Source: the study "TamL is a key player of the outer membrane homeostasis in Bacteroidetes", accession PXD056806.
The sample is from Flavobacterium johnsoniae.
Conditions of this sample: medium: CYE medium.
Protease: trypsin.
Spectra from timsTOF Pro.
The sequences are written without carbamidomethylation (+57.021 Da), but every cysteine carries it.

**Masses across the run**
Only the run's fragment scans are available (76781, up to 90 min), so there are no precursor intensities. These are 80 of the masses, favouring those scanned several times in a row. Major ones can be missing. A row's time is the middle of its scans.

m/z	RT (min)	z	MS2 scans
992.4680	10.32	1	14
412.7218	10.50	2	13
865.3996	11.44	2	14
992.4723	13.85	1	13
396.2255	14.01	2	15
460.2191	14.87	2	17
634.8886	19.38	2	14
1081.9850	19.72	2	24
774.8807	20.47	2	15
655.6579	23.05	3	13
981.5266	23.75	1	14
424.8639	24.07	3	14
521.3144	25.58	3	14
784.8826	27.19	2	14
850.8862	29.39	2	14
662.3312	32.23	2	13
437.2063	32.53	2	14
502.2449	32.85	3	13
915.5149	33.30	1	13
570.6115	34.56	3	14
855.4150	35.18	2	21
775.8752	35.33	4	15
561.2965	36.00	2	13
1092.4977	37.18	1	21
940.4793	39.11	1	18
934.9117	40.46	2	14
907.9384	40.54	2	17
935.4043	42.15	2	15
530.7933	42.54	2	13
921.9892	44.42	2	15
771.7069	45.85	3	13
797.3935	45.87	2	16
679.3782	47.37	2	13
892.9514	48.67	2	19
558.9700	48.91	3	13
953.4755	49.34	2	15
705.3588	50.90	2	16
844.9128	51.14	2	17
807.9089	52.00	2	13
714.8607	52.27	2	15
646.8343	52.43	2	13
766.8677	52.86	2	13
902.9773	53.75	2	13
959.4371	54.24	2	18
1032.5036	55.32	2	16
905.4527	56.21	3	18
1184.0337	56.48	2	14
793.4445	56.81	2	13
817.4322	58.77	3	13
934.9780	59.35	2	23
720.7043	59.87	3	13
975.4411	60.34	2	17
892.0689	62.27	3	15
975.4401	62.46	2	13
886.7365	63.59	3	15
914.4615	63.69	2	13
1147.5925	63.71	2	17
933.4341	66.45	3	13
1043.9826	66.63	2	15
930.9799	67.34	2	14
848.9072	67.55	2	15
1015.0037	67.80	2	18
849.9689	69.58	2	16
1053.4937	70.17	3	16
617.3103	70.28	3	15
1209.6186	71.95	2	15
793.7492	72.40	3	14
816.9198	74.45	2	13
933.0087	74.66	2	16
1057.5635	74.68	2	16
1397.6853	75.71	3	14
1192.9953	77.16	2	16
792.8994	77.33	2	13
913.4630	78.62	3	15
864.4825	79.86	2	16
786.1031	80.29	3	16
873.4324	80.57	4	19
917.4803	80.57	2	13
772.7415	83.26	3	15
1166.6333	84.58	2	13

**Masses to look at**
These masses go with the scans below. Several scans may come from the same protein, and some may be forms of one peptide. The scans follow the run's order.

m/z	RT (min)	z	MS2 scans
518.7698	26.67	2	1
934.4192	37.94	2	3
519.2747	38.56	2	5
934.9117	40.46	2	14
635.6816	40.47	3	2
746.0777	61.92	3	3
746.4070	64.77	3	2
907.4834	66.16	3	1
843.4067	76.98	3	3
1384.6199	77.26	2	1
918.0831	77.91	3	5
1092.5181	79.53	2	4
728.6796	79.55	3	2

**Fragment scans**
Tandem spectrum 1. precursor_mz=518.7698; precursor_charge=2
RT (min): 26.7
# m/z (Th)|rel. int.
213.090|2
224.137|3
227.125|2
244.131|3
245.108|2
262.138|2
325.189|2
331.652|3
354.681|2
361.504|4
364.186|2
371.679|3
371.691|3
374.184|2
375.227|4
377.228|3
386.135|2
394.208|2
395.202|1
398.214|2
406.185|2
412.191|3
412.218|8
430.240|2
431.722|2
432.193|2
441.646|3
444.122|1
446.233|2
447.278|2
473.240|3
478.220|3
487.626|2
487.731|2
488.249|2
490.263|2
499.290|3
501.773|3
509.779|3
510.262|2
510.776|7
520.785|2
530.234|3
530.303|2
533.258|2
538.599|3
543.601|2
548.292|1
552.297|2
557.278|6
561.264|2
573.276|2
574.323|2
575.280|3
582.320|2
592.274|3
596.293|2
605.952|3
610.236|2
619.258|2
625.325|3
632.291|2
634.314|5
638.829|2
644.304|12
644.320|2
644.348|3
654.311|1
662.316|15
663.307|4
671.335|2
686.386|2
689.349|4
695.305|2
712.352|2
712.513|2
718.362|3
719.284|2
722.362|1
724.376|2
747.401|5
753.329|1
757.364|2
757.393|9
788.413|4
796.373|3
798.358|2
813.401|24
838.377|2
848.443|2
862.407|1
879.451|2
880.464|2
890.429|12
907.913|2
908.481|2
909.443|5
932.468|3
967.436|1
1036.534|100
Peak identities: none
Assignment: no peptide assigned

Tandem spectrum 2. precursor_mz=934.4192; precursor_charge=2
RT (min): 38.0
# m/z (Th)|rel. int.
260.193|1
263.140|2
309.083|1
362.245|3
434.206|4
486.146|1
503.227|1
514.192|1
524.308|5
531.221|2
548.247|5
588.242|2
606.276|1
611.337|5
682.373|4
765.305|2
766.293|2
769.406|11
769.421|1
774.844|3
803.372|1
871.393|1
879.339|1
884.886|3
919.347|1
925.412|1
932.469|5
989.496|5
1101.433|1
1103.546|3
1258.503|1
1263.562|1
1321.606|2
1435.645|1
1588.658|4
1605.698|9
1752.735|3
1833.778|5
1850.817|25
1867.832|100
Peak identities:
precursor	1867.832
y(7)	769.406
y(15)	1605.698
y(8)	932.469
y(5)	611.337
y(4)	524.308
y(9)	989.496
b(5)	548.247
y(15)-NH3	1588.658
b(4)	434.206
y(6)	682.373
y(16)^2+	884.886
y(10)	1103.546
y(14)^2+	774.844
b(2)	263.140
b(7)	765.305
b(6)-NH3	588.242
b(5)-NH3	531.221
precursor-H2O^2+	925.412
y(2)	260.193
b(9)-NH3	919.347
y(11)	1263.562
b(8)	879.339
Assignment: VYGNNGCNGYSASYTLK
Reliability: 99%
Source protein: DUF306 domain-containing protein (Fjoh_0275, A5FNB6)

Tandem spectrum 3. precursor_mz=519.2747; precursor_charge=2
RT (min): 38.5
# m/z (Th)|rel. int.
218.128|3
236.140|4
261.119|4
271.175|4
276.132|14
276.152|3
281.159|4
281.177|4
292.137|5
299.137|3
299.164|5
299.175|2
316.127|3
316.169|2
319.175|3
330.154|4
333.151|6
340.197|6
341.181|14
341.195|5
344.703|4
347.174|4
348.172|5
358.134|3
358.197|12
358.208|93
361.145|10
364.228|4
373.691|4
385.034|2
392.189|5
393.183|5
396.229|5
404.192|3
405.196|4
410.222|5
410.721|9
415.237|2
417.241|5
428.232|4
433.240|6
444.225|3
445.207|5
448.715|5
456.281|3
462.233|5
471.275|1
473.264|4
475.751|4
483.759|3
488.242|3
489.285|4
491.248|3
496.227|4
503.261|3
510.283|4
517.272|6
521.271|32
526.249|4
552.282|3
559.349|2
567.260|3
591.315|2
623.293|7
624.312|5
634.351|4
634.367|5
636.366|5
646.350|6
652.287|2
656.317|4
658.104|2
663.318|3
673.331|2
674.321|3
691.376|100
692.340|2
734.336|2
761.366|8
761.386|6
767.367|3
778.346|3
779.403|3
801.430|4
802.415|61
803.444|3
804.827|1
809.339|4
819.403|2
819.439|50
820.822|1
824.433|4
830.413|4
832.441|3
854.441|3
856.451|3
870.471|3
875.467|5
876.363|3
Peak identities:
y(6)	691.376
y(3)	358.208
y(7)-NH3	802.415
y(7)	819.439
y(4)	521.271
int FQ	276.132
y(3)-NH3	341.181
y(3)-H2O	340.197
b(5)	517.272
y(7)^2+	410.222
int QGLY	462.233
a(5)	489.285
b(3)	347.174
y(5)	634.351
y(4)-H2O	503.261
b(6)-NH3	663.318
b(4)	404.192
a(3)	319.175
y(8)^2+	483.759
Assignment: AFQGLYPNK
Reliability: 99%
Source protein: DUF306 domain-containing protein (Fjoh_0275, A5FNB6)

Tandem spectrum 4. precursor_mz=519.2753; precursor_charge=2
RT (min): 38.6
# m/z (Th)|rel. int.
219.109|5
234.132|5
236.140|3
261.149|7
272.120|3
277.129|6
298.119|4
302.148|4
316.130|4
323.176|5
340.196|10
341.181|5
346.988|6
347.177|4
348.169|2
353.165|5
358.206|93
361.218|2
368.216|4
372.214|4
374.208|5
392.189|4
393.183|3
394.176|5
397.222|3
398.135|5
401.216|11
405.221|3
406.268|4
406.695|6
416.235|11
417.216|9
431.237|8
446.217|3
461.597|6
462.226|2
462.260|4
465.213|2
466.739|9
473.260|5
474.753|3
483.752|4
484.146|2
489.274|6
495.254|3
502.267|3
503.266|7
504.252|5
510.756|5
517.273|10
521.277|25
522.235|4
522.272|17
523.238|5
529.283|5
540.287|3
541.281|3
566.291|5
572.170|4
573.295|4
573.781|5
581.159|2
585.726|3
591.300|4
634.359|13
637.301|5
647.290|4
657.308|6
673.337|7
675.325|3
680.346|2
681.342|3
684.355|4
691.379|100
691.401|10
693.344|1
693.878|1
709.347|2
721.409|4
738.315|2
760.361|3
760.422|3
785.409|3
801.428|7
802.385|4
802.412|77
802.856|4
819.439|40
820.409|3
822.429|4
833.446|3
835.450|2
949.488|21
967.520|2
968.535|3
The same precursor as scan 3 and at about the same time. The peaks in common include scan 3's b(3), b(5), y(3), y(4), y(5), y(6), y(7) and y(8)^2+.
Peak identities:
y(6)	691.379
y(3)	358.206
y(7)-NH3	802.412
y(7)	819.439
y(4)	521.277
y(8)-NH3	949.488
y(5)	634.359
b(5)	517.273
y(3)-H2O	340.196
y(4)-H2O	503.266
b(2)	219.109
y(3)-NH3	341.181
precursor-NH3^2+	510.756
y(4)-NH3	504.252
int LYP	374.208
y(8)^2+	483.752
b(3)	347.177
b(7)-NH3	760.361
b(6)	680.346
Assignment: AFQGLYPNK
Reliability: 99%
Source protein: DUF306 domain-containing protein (Fjoh_0275, A5FNB6)

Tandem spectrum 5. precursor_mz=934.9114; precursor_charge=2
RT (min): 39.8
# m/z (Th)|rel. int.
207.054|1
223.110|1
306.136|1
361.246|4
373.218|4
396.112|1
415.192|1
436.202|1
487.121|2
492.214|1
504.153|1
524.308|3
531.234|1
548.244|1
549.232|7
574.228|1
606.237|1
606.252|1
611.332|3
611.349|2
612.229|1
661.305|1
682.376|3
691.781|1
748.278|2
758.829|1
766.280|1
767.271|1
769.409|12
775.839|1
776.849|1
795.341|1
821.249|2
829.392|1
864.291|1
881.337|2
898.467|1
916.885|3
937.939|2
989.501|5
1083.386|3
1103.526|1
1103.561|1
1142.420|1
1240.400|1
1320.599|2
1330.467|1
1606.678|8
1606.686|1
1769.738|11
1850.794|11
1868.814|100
Relative to scan 2, this peptide measures about 0.98 Da heavier. Recurring here: that scan's y(4), y(5), y(6), y(7), y(9) and y(10). Shifted by that mass: scan 2's b(5) to 549.232, b(7) to 766.280, y(15) to 1606.678.
Peak identities:
precursor	1868.814
y(7)	769.409
y(16)	1769.738
y(15)	1606.678
b(5)	549.232
y(9)	989.501
y(3)	361.246
y(6)	682.376
b(10)-NH3	1083.386
y(5)	611.332
y(4)	524.308
b(7)-H2O	748.278
y(12)	1320.599
y(10)	1103.526
y(15)-NH3^2+	795.341
b(6)	606.252
b(7)	766.280
Assignment: VYGNN(deam)GCNGYSASYTLK
Reliability: 85%
Other possibilities: VYGN(deam)NGCNGYSASYTLK, probability 15%
The doubt is over which residue is modified.
Source protein: DUF306 domain-containing protein (Fjoh_0275, A5FNB6)

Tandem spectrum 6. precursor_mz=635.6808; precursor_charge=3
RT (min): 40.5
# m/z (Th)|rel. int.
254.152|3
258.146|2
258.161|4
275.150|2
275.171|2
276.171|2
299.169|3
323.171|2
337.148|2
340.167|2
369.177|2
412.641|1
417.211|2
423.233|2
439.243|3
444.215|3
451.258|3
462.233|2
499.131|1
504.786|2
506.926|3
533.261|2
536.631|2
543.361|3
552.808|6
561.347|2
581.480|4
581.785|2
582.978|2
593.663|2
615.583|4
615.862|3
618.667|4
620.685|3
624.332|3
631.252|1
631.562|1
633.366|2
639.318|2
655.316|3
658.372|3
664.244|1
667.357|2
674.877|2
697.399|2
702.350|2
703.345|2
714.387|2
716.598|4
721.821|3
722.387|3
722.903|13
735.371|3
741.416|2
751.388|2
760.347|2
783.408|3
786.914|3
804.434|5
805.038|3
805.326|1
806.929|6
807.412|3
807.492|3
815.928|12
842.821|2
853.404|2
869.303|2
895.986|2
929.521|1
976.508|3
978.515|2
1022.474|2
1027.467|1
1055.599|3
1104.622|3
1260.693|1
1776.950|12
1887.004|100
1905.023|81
Peak identities:
precursor	1905.023
y(15)	1776.950
b(14)^2+	815.928
y(9)^2+	552.808
b(14)-H2O^2+	806.929
y(12)^2+	722.387
b(14)-NH3^2+	807.412
y(8)	976.508
b(6)-H2O	655.316
b(7)-H2O	783.408
b(4)-H2O	444.215
y(9)	1104.622
b(3)	299.169
y(6)	751.388
y(2)-NH3	258.146
b(4)	462.233
b(9)-H2O^2+	504.786
y(2)	275.171
b(8)	929.521
Assignment: QGLYPNKKPQLTFDQK
Reliability: 75%
Other possibilities: something unlisted, probability 25%
Source protein: DUF306 domain-containing protein (Fjoh_0275, A5FNB6), if the peptide is right

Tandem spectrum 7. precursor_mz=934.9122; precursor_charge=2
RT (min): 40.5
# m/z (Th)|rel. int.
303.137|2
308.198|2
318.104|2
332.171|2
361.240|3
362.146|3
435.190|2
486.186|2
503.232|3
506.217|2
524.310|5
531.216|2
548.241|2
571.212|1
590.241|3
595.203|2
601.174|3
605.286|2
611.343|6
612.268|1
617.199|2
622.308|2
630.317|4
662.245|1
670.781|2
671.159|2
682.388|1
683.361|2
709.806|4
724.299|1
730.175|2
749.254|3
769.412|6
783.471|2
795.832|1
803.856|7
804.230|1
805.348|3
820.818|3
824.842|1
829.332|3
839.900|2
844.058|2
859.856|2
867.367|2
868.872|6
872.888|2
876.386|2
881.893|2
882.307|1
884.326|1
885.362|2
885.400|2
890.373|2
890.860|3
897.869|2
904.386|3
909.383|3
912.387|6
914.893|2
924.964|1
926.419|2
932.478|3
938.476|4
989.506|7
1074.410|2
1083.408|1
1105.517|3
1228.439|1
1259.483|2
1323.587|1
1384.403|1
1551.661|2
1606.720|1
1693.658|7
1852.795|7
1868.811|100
The same precursor as scan 5. A modification may sit on another residue here, which would move the fragments between the two sites. The peaks in common include that scan's y(3), y(4), y(5), y(6), y(7) and y(9).
Peak identities:
precursor	1868.811
y(15)^2+	803.856
y(9)	989.506
y(5)	611.343
y(7)	769.412
y(4)	524.310
y(13)-NH3^2+	709.806
y(3)	361.240
y(8)	932.478
b(5)	548.241
y(16)^2+	885.362
y(16)-H2O^2+	876.386
b(5)-NH3	531.216
y(6)	682.388
Assignment: VYGNNGCN(deam)GYSASYTLK
Reliability: 60%
Other possibilities: VYGN(deam)NGCNGYSASYTLK, probability 25%; VYGNN(deam)GCNGYSASYTLK, probability 10%
The doubt is over which residue is modified.
Source protein: DUF306 domain-containing protein (Fjoh_0275, A5FNB6)

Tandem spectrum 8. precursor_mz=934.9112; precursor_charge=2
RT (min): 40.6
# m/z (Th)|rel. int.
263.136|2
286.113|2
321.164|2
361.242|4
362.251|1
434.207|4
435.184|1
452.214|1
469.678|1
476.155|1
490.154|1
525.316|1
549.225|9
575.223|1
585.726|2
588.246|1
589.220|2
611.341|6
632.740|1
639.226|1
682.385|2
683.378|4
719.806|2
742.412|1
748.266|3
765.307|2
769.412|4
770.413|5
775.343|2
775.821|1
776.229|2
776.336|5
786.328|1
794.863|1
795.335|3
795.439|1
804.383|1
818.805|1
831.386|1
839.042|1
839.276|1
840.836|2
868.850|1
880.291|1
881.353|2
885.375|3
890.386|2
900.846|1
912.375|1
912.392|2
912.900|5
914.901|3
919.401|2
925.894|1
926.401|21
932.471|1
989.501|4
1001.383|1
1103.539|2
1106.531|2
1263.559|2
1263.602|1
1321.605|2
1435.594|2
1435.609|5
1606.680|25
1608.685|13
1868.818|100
The same precursor as scan 5. Recurring here: scan 5's b(5), y(3), y(5), y(6), y(7), y(9), y(10) and y(15).
Peak identities:
precursor	1868.818
y(15)	1606.680
precursor-NH3^2+	926.401
b(5)	549.225
y(5)	611.341
y(13)	1435.609
b(4)	434.207
y(9)	989.501
y(7)	769.412
y(3)	361.242
y(15)-NH3^2+	795.335
b(7)-H2O	748.266
y(16)^2+	885.375
y(10)	1103.539
y(6)	682.385
b(2)	263.136
y(11)	1263.559
y(14)^2+	775.343
b(6)-NH3	589.220
precursor-H2O^2+	925.894
y(8)	932.471
b(6)-H2O	588.246
Assignment: VYGNN(deam)GCNGYSASYTLK
Reliability: 95%
Source protein: DUF306 domain-containing protein (Fjoh_0275, A5FNB6)

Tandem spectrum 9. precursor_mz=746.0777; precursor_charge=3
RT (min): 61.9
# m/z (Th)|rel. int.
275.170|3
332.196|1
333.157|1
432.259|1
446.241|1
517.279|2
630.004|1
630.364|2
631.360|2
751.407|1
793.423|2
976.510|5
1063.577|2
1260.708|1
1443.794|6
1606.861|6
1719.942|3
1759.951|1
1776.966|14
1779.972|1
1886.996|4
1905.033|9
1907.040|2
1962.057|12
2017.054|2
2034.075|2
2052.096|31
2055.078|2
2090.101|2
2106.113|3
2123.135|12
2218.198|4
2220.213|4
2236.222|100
Peak identities:
precursor	2236.222
y(17)	2052.096
y(15)	1776.966
b(17)	1962.057
y(18)	2123.135
y(16)	1905.033
y(12)	1443.794
y(13)	1606.861
y(8)	976.510
y(16)-H2O	1886.996
y(18)-NH3	2106.113
y(14)	1719.942
y(2)	275.170
b(7)	793.423
y(17)-H2O	2034.075
b(18)	2090.101
b(6)	630.364
b(5)	517.279
int FQG	333.157
b(3)	332.196
int FQGL	446.241
y(6)	751.407
y(15)-NH3	1759.951
b(11)	1260.708
Assignment: IAFQGLYPNKKPQLTFDQK
Reliability: 99%
Source protein: DUF306 domain-containing protein (Fjoh_0275, A5FNB6)

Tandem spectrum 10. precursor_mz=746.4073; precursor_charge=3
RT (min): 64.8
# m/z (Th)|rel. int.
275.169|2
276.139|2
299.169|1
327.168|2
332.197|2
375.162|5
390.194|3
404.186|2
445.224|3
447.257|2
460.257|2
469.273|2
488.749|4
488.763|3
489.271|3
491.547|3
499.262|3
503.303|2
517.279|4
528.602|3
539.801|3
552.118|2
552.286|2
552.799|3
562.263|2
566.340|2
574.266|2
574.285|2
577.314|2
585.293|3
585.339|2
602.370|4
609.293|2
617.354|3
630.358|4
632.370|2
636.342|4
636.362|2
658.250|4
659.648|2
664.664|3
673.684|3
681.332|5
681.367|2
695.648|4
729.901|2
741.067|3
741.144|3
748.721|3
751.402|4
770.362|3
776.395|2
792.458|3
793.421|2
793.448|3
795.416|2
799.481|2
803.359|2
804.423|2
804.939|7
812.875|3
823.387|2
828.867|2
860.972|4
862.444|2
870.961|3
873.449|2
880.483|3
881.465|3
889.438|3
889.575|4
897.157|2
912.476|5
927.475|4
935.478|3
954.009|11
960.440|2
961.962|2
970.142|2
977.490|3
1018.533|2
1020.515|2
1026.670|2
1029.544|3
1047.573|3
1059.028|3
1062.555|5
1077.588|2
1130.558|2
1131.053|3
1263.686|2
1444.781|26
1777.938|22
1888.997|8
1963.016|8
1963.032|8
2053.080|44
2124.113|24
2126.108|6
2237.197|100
Against scan 9, the neutral mass is about 0.99 Da heavier. Recurring here: scan 9's b(3), b(5), b(6), b(7), y(2) and y(6). Moved by the same mass: scan 9's b(17) to 1963.032, y(8) to 977.490, y(12) to 1444.781, y(15) to 1777.938, y(17) to 2053.080.
Peak identities:
precursor	2237.197
y(17)	2053.080
y(12)	1444.781
y(18)	2124.113
y(15)	1777.938
b(17)	1963.032
y(16)-NH3	1888.997
y(18)^2+	1062.555
y(6)	751.402
y(14)^2+	860.972
b(6)	630.358
b(5)	517.279
a(6)	602.370
y(10)^2+	617.354
y(3)	390.194
y(8)	977.490
b(5)-H2O	499.262
y(15)-H2O^2+	880.483
b(8)-NH3	873.449
b(4)	460.257
b(7)	793.421
y(2)	275.169
y(13)^2+	804.423
y(17)-NH3^2+	1018.533
b(7)-NH3	776.395
y(13)-H2O^2+	795.416
y(7)-H2O	862.444
b(3)	332.197
int QGL	299.169
Assignment: IAFQGLYPNKKPQ(deam)LTFDQK
Reliability: 70%
Other possibilities: IAFQGLYPN(deam)KKPQLTFDQK, probability 25%
The doubt is over which residue is modified.
Source protein: DUF306 domain-containing protein (Fjoh_0275, A5FNB6)

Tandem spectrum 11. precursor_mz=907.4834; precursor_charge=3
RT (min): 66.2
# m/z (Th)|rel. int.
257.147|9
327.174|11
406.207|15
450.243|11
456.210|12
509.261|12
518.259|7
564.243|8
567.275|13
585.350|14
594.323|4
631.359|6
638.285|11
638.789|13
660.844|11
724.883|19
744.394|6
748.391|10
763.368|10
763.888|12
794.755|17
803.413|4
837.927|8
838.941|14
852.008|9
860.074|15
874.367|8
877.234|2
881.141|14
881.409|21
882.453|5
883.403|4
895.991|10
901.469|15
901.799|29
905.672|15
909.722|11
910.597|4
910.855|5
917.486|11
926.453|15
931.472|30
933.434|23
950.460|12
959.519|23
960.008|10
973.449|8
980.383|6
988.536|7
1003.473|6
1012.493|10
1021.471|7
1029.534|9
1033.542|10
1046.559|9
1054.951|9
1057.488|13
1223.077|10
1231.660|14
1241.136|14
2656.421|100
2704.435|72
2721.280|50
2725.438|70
Peak identities:
y(8)	931.472
precursor-NH3^3+	901.799
b(17)^2+	959.519
precursor-H2O^3+	901.469
b(15)^2+	838.941
b(10)-H2O^2+	567.275
y(5)	631.359
y(7)	803.413
Assignment: QITSYSIDKDGKLNLIQGDIPVM(ox)R
Reliability: 60%
Other possibilities: something unlisted, probability 40%
Source protein: DUF306 domain-containing protein (Fjoh_0275, A5FNB6), if the peptide is right

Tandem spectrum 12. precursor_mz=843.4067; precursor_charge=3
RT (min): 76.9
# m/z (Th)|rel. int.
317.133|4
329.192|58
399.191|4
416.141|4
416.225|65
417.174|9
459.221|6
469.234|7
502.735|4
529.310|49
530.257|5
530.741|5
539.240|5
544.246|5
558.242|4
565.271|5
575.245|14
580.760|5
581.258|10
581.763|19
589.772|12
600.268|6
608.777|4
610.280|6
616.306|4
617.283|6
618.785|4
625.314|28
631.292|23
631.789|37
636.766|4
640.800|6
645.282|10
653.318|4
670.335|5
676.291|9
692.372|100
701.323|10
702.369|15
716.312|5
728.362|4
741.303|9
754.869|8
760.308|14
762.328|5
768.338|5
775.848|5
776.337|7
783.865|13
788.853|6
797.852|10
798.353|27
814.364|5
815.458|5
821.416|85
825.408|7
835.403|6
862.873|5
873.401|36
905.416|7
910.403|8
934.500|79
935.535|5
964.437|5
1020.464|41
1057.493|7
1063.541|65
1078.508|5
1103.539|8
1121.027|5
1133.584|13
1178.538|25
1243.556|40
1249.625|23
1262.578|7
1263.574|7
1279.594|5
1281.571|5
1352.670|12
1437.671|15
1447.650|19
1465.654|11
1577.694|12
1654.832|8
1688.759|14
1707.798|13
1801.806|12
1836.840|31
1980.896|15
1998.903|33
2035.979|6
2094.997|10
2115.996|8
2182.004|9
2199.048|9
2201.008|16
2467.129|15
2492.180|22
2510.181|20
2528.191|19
Peak identities:
y(6)	692.372
y(7)	821.416
y(8)	934.500
y(4)	416.225
y(9)	1063.541
y(3)	329.192
y(5)	529.310
b(9)	1020.464
b(12)-NH3^2+	631.789
b(8)	873.401
b(16)	1836.840
y(10)^2+	625.314
b(11)	1178.538
b(12)-H2O^2+	631.292
y(10)	1249.625
precursor	2528.191
b(13)-H2O	1447.650
a(13)	1437.671
b(7)	760.308
b(15)	1707.798
b(11)^2+	589.772
b(14)-NH3	1577.694
b(13)	1465.654
b(14)^2+	797.852
b(11)-NH3^2+	581.258
b(6)	645.282
b(18)-H2O	2094.997
b(19)-H2O	2182.004
int TWE	417.174
y(13)^2+	754.869
b(16)-NH3^2+	910.403
b(14)-H2O^2+	788.853
b(4)	459.221
b(10)-NH3^2+	530.741
b(11)-H2O^2+	580.760
b(12)	1279.594
b(5)	530.257
b(10)^2+	539.240
y(4)-NH3	399.191
int NADD	416.141
y(10)-H2O^2+	616.306
Assignment: TDKNADDLFGTTWELEYISGPR
Reliability: 99%
Source protein: DUF306 domain-containing protein (Fjoh_0275, A5FNB6)

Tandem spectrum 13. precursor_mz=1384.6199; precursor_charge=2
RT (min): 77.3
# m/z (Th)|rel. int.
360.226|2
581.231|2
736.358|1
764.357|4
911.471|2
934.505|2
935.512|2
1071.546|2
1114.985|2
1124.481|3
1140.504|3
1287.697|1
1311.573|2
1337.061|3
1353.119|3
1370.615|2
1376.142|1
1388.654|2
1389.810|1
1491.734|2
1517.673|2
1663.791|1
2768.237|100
Peak identities:
precursor	2768.237
b(7)	764.357
y(12)	1370.615
y(9)	934.505
y(13)	1517.673
Assignment: SLTFGEEGPTTMM(ox)FCEGGGEQVFLK
Reliability: 55%
Other possibilities: something unlisted, probability 45%
Source protein: DUF306 domain-containing protein (Fjoh_0275, A5FNB6), if the peptide is right

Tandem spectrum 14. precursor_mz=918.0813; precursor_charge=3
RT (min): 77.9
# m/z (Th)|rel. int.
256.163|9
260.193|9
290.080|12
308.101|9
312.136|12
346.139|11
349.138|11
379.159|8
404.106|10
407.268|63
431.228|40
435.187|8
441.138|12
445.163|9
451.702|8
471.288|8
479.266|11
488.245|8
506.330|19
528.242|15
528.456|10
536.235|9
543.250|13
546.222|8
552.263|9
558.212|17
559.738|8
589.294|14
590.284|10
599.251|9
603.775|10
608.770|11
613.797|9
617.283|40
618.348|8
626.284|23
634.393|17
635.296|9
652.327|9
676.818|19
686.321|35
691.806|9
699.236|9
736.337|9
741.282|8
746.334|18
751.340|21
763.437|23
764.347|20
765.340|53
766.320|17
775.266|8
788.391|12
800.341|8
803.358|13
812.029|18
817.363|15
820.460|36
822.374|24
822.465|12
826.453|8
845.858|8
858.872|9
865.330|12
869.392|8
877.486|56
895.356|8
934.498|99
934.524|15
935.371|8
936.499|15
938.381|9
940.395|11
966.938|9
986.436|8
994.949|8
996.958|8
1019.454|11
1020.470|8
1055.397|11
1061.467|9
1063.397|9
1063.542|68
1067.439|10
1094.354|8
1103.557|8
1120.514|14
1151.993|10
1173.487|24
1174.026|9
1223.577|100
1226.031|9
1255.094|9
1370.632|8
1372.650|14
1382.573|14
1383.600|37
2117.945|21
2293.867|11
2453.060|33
Peak identities:
y(11)	1223.577
y(9)	934.498
y(10)	1063.542
y(3)	407.268
y(8)	877.486
b(6)-H2O	617.283
b(4)-H2O	431.228
y(7)	820.460
y(6)	763.437
y(13)^2+	751.340
y(19)	2117.945
b(7)	764.347
y(4)	506.330
y(12)-H2O^2+	676.818
b(7)-H2O	746.334
y(5)	634.393
b(13)	1382.573
b(11)	1120.514
b(8)-H2O	803.358
int CE	290.080
b(10)	1019.454
y(11)-NH3^2+	603.775
y(15)-NH3^2+	858.872
y(2)	260.193
y(22)^2+	1226.031
b(6)	635.296
y(18)-NH3^2+	986.436
int TFGE	435.187
b(5)-H2O	488.245
y(12)	1370.632
y(18)^2+	994.949
Assignment: SLTFGEEGPTTMMFCEGGGEQVFLK
Reliability: 99%
Source protein: DUF306 domain-containing protein (Fjoh_0275, A5FNB6)

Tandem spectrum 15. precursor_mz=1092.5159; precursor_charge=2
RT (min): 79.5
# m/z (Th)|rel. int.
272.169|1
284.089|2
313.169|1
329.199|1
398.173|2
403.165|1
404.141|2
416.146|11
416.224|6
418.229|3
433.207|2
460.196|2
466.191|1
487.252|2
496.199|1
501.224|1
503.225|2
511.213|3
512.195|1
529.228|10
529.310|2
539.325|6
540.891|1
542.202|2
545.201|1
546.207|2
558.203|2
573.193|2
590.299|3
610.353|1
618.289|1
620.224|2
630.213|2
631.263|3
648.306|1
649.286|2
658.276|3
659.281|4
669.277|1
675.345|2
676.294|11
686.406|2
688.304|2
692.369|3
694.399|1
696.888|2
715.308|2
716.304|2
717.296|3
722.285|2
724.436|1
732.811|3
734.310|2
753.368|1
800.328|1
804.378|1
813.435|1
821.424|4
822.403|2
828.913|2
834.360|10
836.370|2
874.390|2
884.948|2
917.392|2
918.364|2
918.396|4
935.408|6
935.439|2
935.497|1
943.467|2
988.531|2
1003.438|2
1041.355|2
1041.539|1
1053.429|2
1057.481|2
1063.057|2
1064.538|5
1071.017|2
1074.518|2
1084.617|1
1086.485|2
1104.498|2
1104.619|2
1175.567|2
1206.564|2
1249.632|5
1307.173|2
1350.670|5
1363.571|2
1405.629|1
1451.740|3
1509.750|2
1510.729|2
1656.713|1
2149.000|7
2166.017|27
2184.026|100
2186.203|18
Against scan 12, the neutral mass is about 344.18 Da lighter. The peaks in common include scan 12's y(3), y(4), y(5), y(6), y(7) and y(10). Moved by the same mass: that scan's b(8) to 529.228 (b(5) here), b(9) to 676.294 (b(6) here), b(11) to 834.360 (b(8) here), b(12) to 935.408 (b(9) here).
Peak identities:
precursor	2184.026
b(6)	676.294
b(4)	416.146
b(8)	834.360
b(5)	529.228
b(9)	935.408
y(4)	416.224
y(11)	1350.670
y(10)	1249.632
y(7)	821.424
b(9)-NH3	918.396
b(6)-H2O	658.276
y(12)	1451.740
y(6)	692.369
b(5)-H2O	511.213
b(7)-H2O	715.308
int DLFG	433.207
y(5)	529.310
b(9)-H2O	917.392
b(3)-NH3	284.089
y(6)-NH3	675.345
y(15)^2+	884.948
y(3)	329.199
y(7)-NH3	804.378
y(2)	272.169
b(5)-NH3	512.195
Assignment: NADDLFGTTWELEYISGPR
Reliability: 99%
Source protein: DUF306 domain-containing protein (Fjoh_0275, A5FNB6)

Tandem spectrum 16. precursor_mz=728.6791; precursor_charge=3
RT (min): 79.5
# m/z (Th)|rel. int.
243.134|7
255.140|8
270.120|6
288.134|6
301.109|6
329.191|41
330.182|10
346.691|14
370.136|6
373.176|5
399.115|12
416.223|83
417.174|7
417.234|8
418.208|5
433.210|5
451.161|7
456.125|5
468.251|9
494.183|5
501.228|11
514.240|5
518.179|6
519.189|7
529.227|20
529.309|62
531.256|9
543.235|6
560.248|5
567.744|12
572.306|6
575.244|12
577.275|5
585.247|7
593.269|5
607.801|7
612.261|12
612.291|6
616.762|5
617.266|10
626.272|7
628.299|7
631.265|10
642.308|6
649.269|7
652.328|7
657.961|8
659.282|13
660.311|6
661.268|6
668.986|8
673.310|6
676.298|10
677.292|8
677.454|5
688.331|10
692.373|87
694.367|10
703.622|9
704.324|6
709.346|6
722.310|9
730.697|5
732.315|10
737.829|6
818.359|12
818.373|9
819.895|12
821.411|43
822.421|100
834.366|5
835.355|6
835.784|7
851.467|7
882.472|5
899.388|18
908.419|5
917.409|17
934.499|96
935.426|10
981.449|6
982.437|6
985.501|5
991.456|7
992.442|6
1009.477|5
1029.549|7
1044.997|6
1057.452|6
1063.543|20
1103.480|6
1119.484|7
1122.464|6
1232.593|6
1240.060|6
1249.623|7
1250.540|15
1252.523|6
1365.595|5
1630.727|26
Same neutral mass as scan 15, in a different charge state and at about the same time. Recurring here: scan 15's b(6), b(8), y(3), y(4), y(5), y(6), y(7) and y(10).
Peak identities:
y(8)	934.499
y(6)	692.373
y(4)	416.223
y(5)	529.309
y(7)	821.411
y(3)	329.191
y(9)	1063.543
b(5)	529.227
b(9)-H2O	917.409
b(11)	1250.540
y(6)^2+	346.691
b(4)-NH3	399.115
y(14)-NH3^2+	819.895
a(5)	501.228
b(6)	676.298
int TWE	417.174
y(10)	1249.623
y(17)-NH3^2+	991.456
int EL	243.134
b(10)-H2O	1103.480
int TW	288.134
y(10)-NH3	1232.593
b(8)	834.366
int DLFG	433.210
Assignment: NADDLFGTTWELEYISGPR
Reliability: 99%
Source protein: DUF306 domain-containing protein (Fjoh_0275, A5FNB6)

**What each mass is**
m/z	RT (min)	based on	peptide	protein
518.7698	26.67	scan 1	unassigned	-
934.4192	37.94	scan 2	VYGNNGCNGYSASYTLK	DUF306 domain-containing protein (A5FNB6)
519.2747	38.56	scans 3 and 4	AFQGLYPNK	DUF306 domain-containing protein (A5FNB6)
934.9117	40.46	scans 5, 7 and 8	VYGNN(deam)GCNGYSASYTLK	DUF306 domain-containing protein (A5FNB6)
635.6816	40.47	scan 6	QGLYPNKKPQLTFDQK (uncertain)	DUF306 domain-containing protein (A5FNB6), if the peptide is right
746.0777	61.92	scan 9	IAFQGLYPNKKPQLTFDQK	DUF306 domain-containing protein (A5FNB6)
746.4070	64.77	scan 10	IAFQGLYPNKKPQ(deam)LTFDQK (site uncertain)	DUF306 domain-containing protein (A5FNB6)
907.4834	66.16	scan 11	QITSYSIDKDGKLNLIQGDIPVM(ox)R (uncertain)	DUF306 domain-containing protein (A5FNB6), if the peptide is right
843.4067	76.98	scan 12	TDKNADDLFGTTWELEYISGPR	DUF306 domain-containing protein (A5FNB6)
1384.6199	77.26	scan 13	SLTFGEEGPTTMM(ox)FCEGGGEQVFLK (uncertain)	DUF306 domain-containing protein (A5FNB6), if the peptide is right
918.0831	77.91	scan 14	SLTFGEEGPTTMMFCEGGGEQVFLK	DUF306 domain-containing protein (A5FNB6)
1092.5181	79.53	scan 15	NADDLFGTTWELEYISGPR	DUF306 domain-containing protein (A5FNB6)
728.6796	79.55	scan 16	NADDLFGTTWELEYISGPR	DUF306 domain-containing protein (A5FNB6)

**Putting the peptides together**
- Scans 2, 3, 4, 5, 7, 8, 9, 10, 12, 14, 15 and 16: 6 peptides of DUF306 domain-containing protein (Fjoh_0275, A5FNB6). These scans cover residues 24-64, 68-84 and 87-111 of its 145 residues. Scans 6, 11 and 13 may belong here too.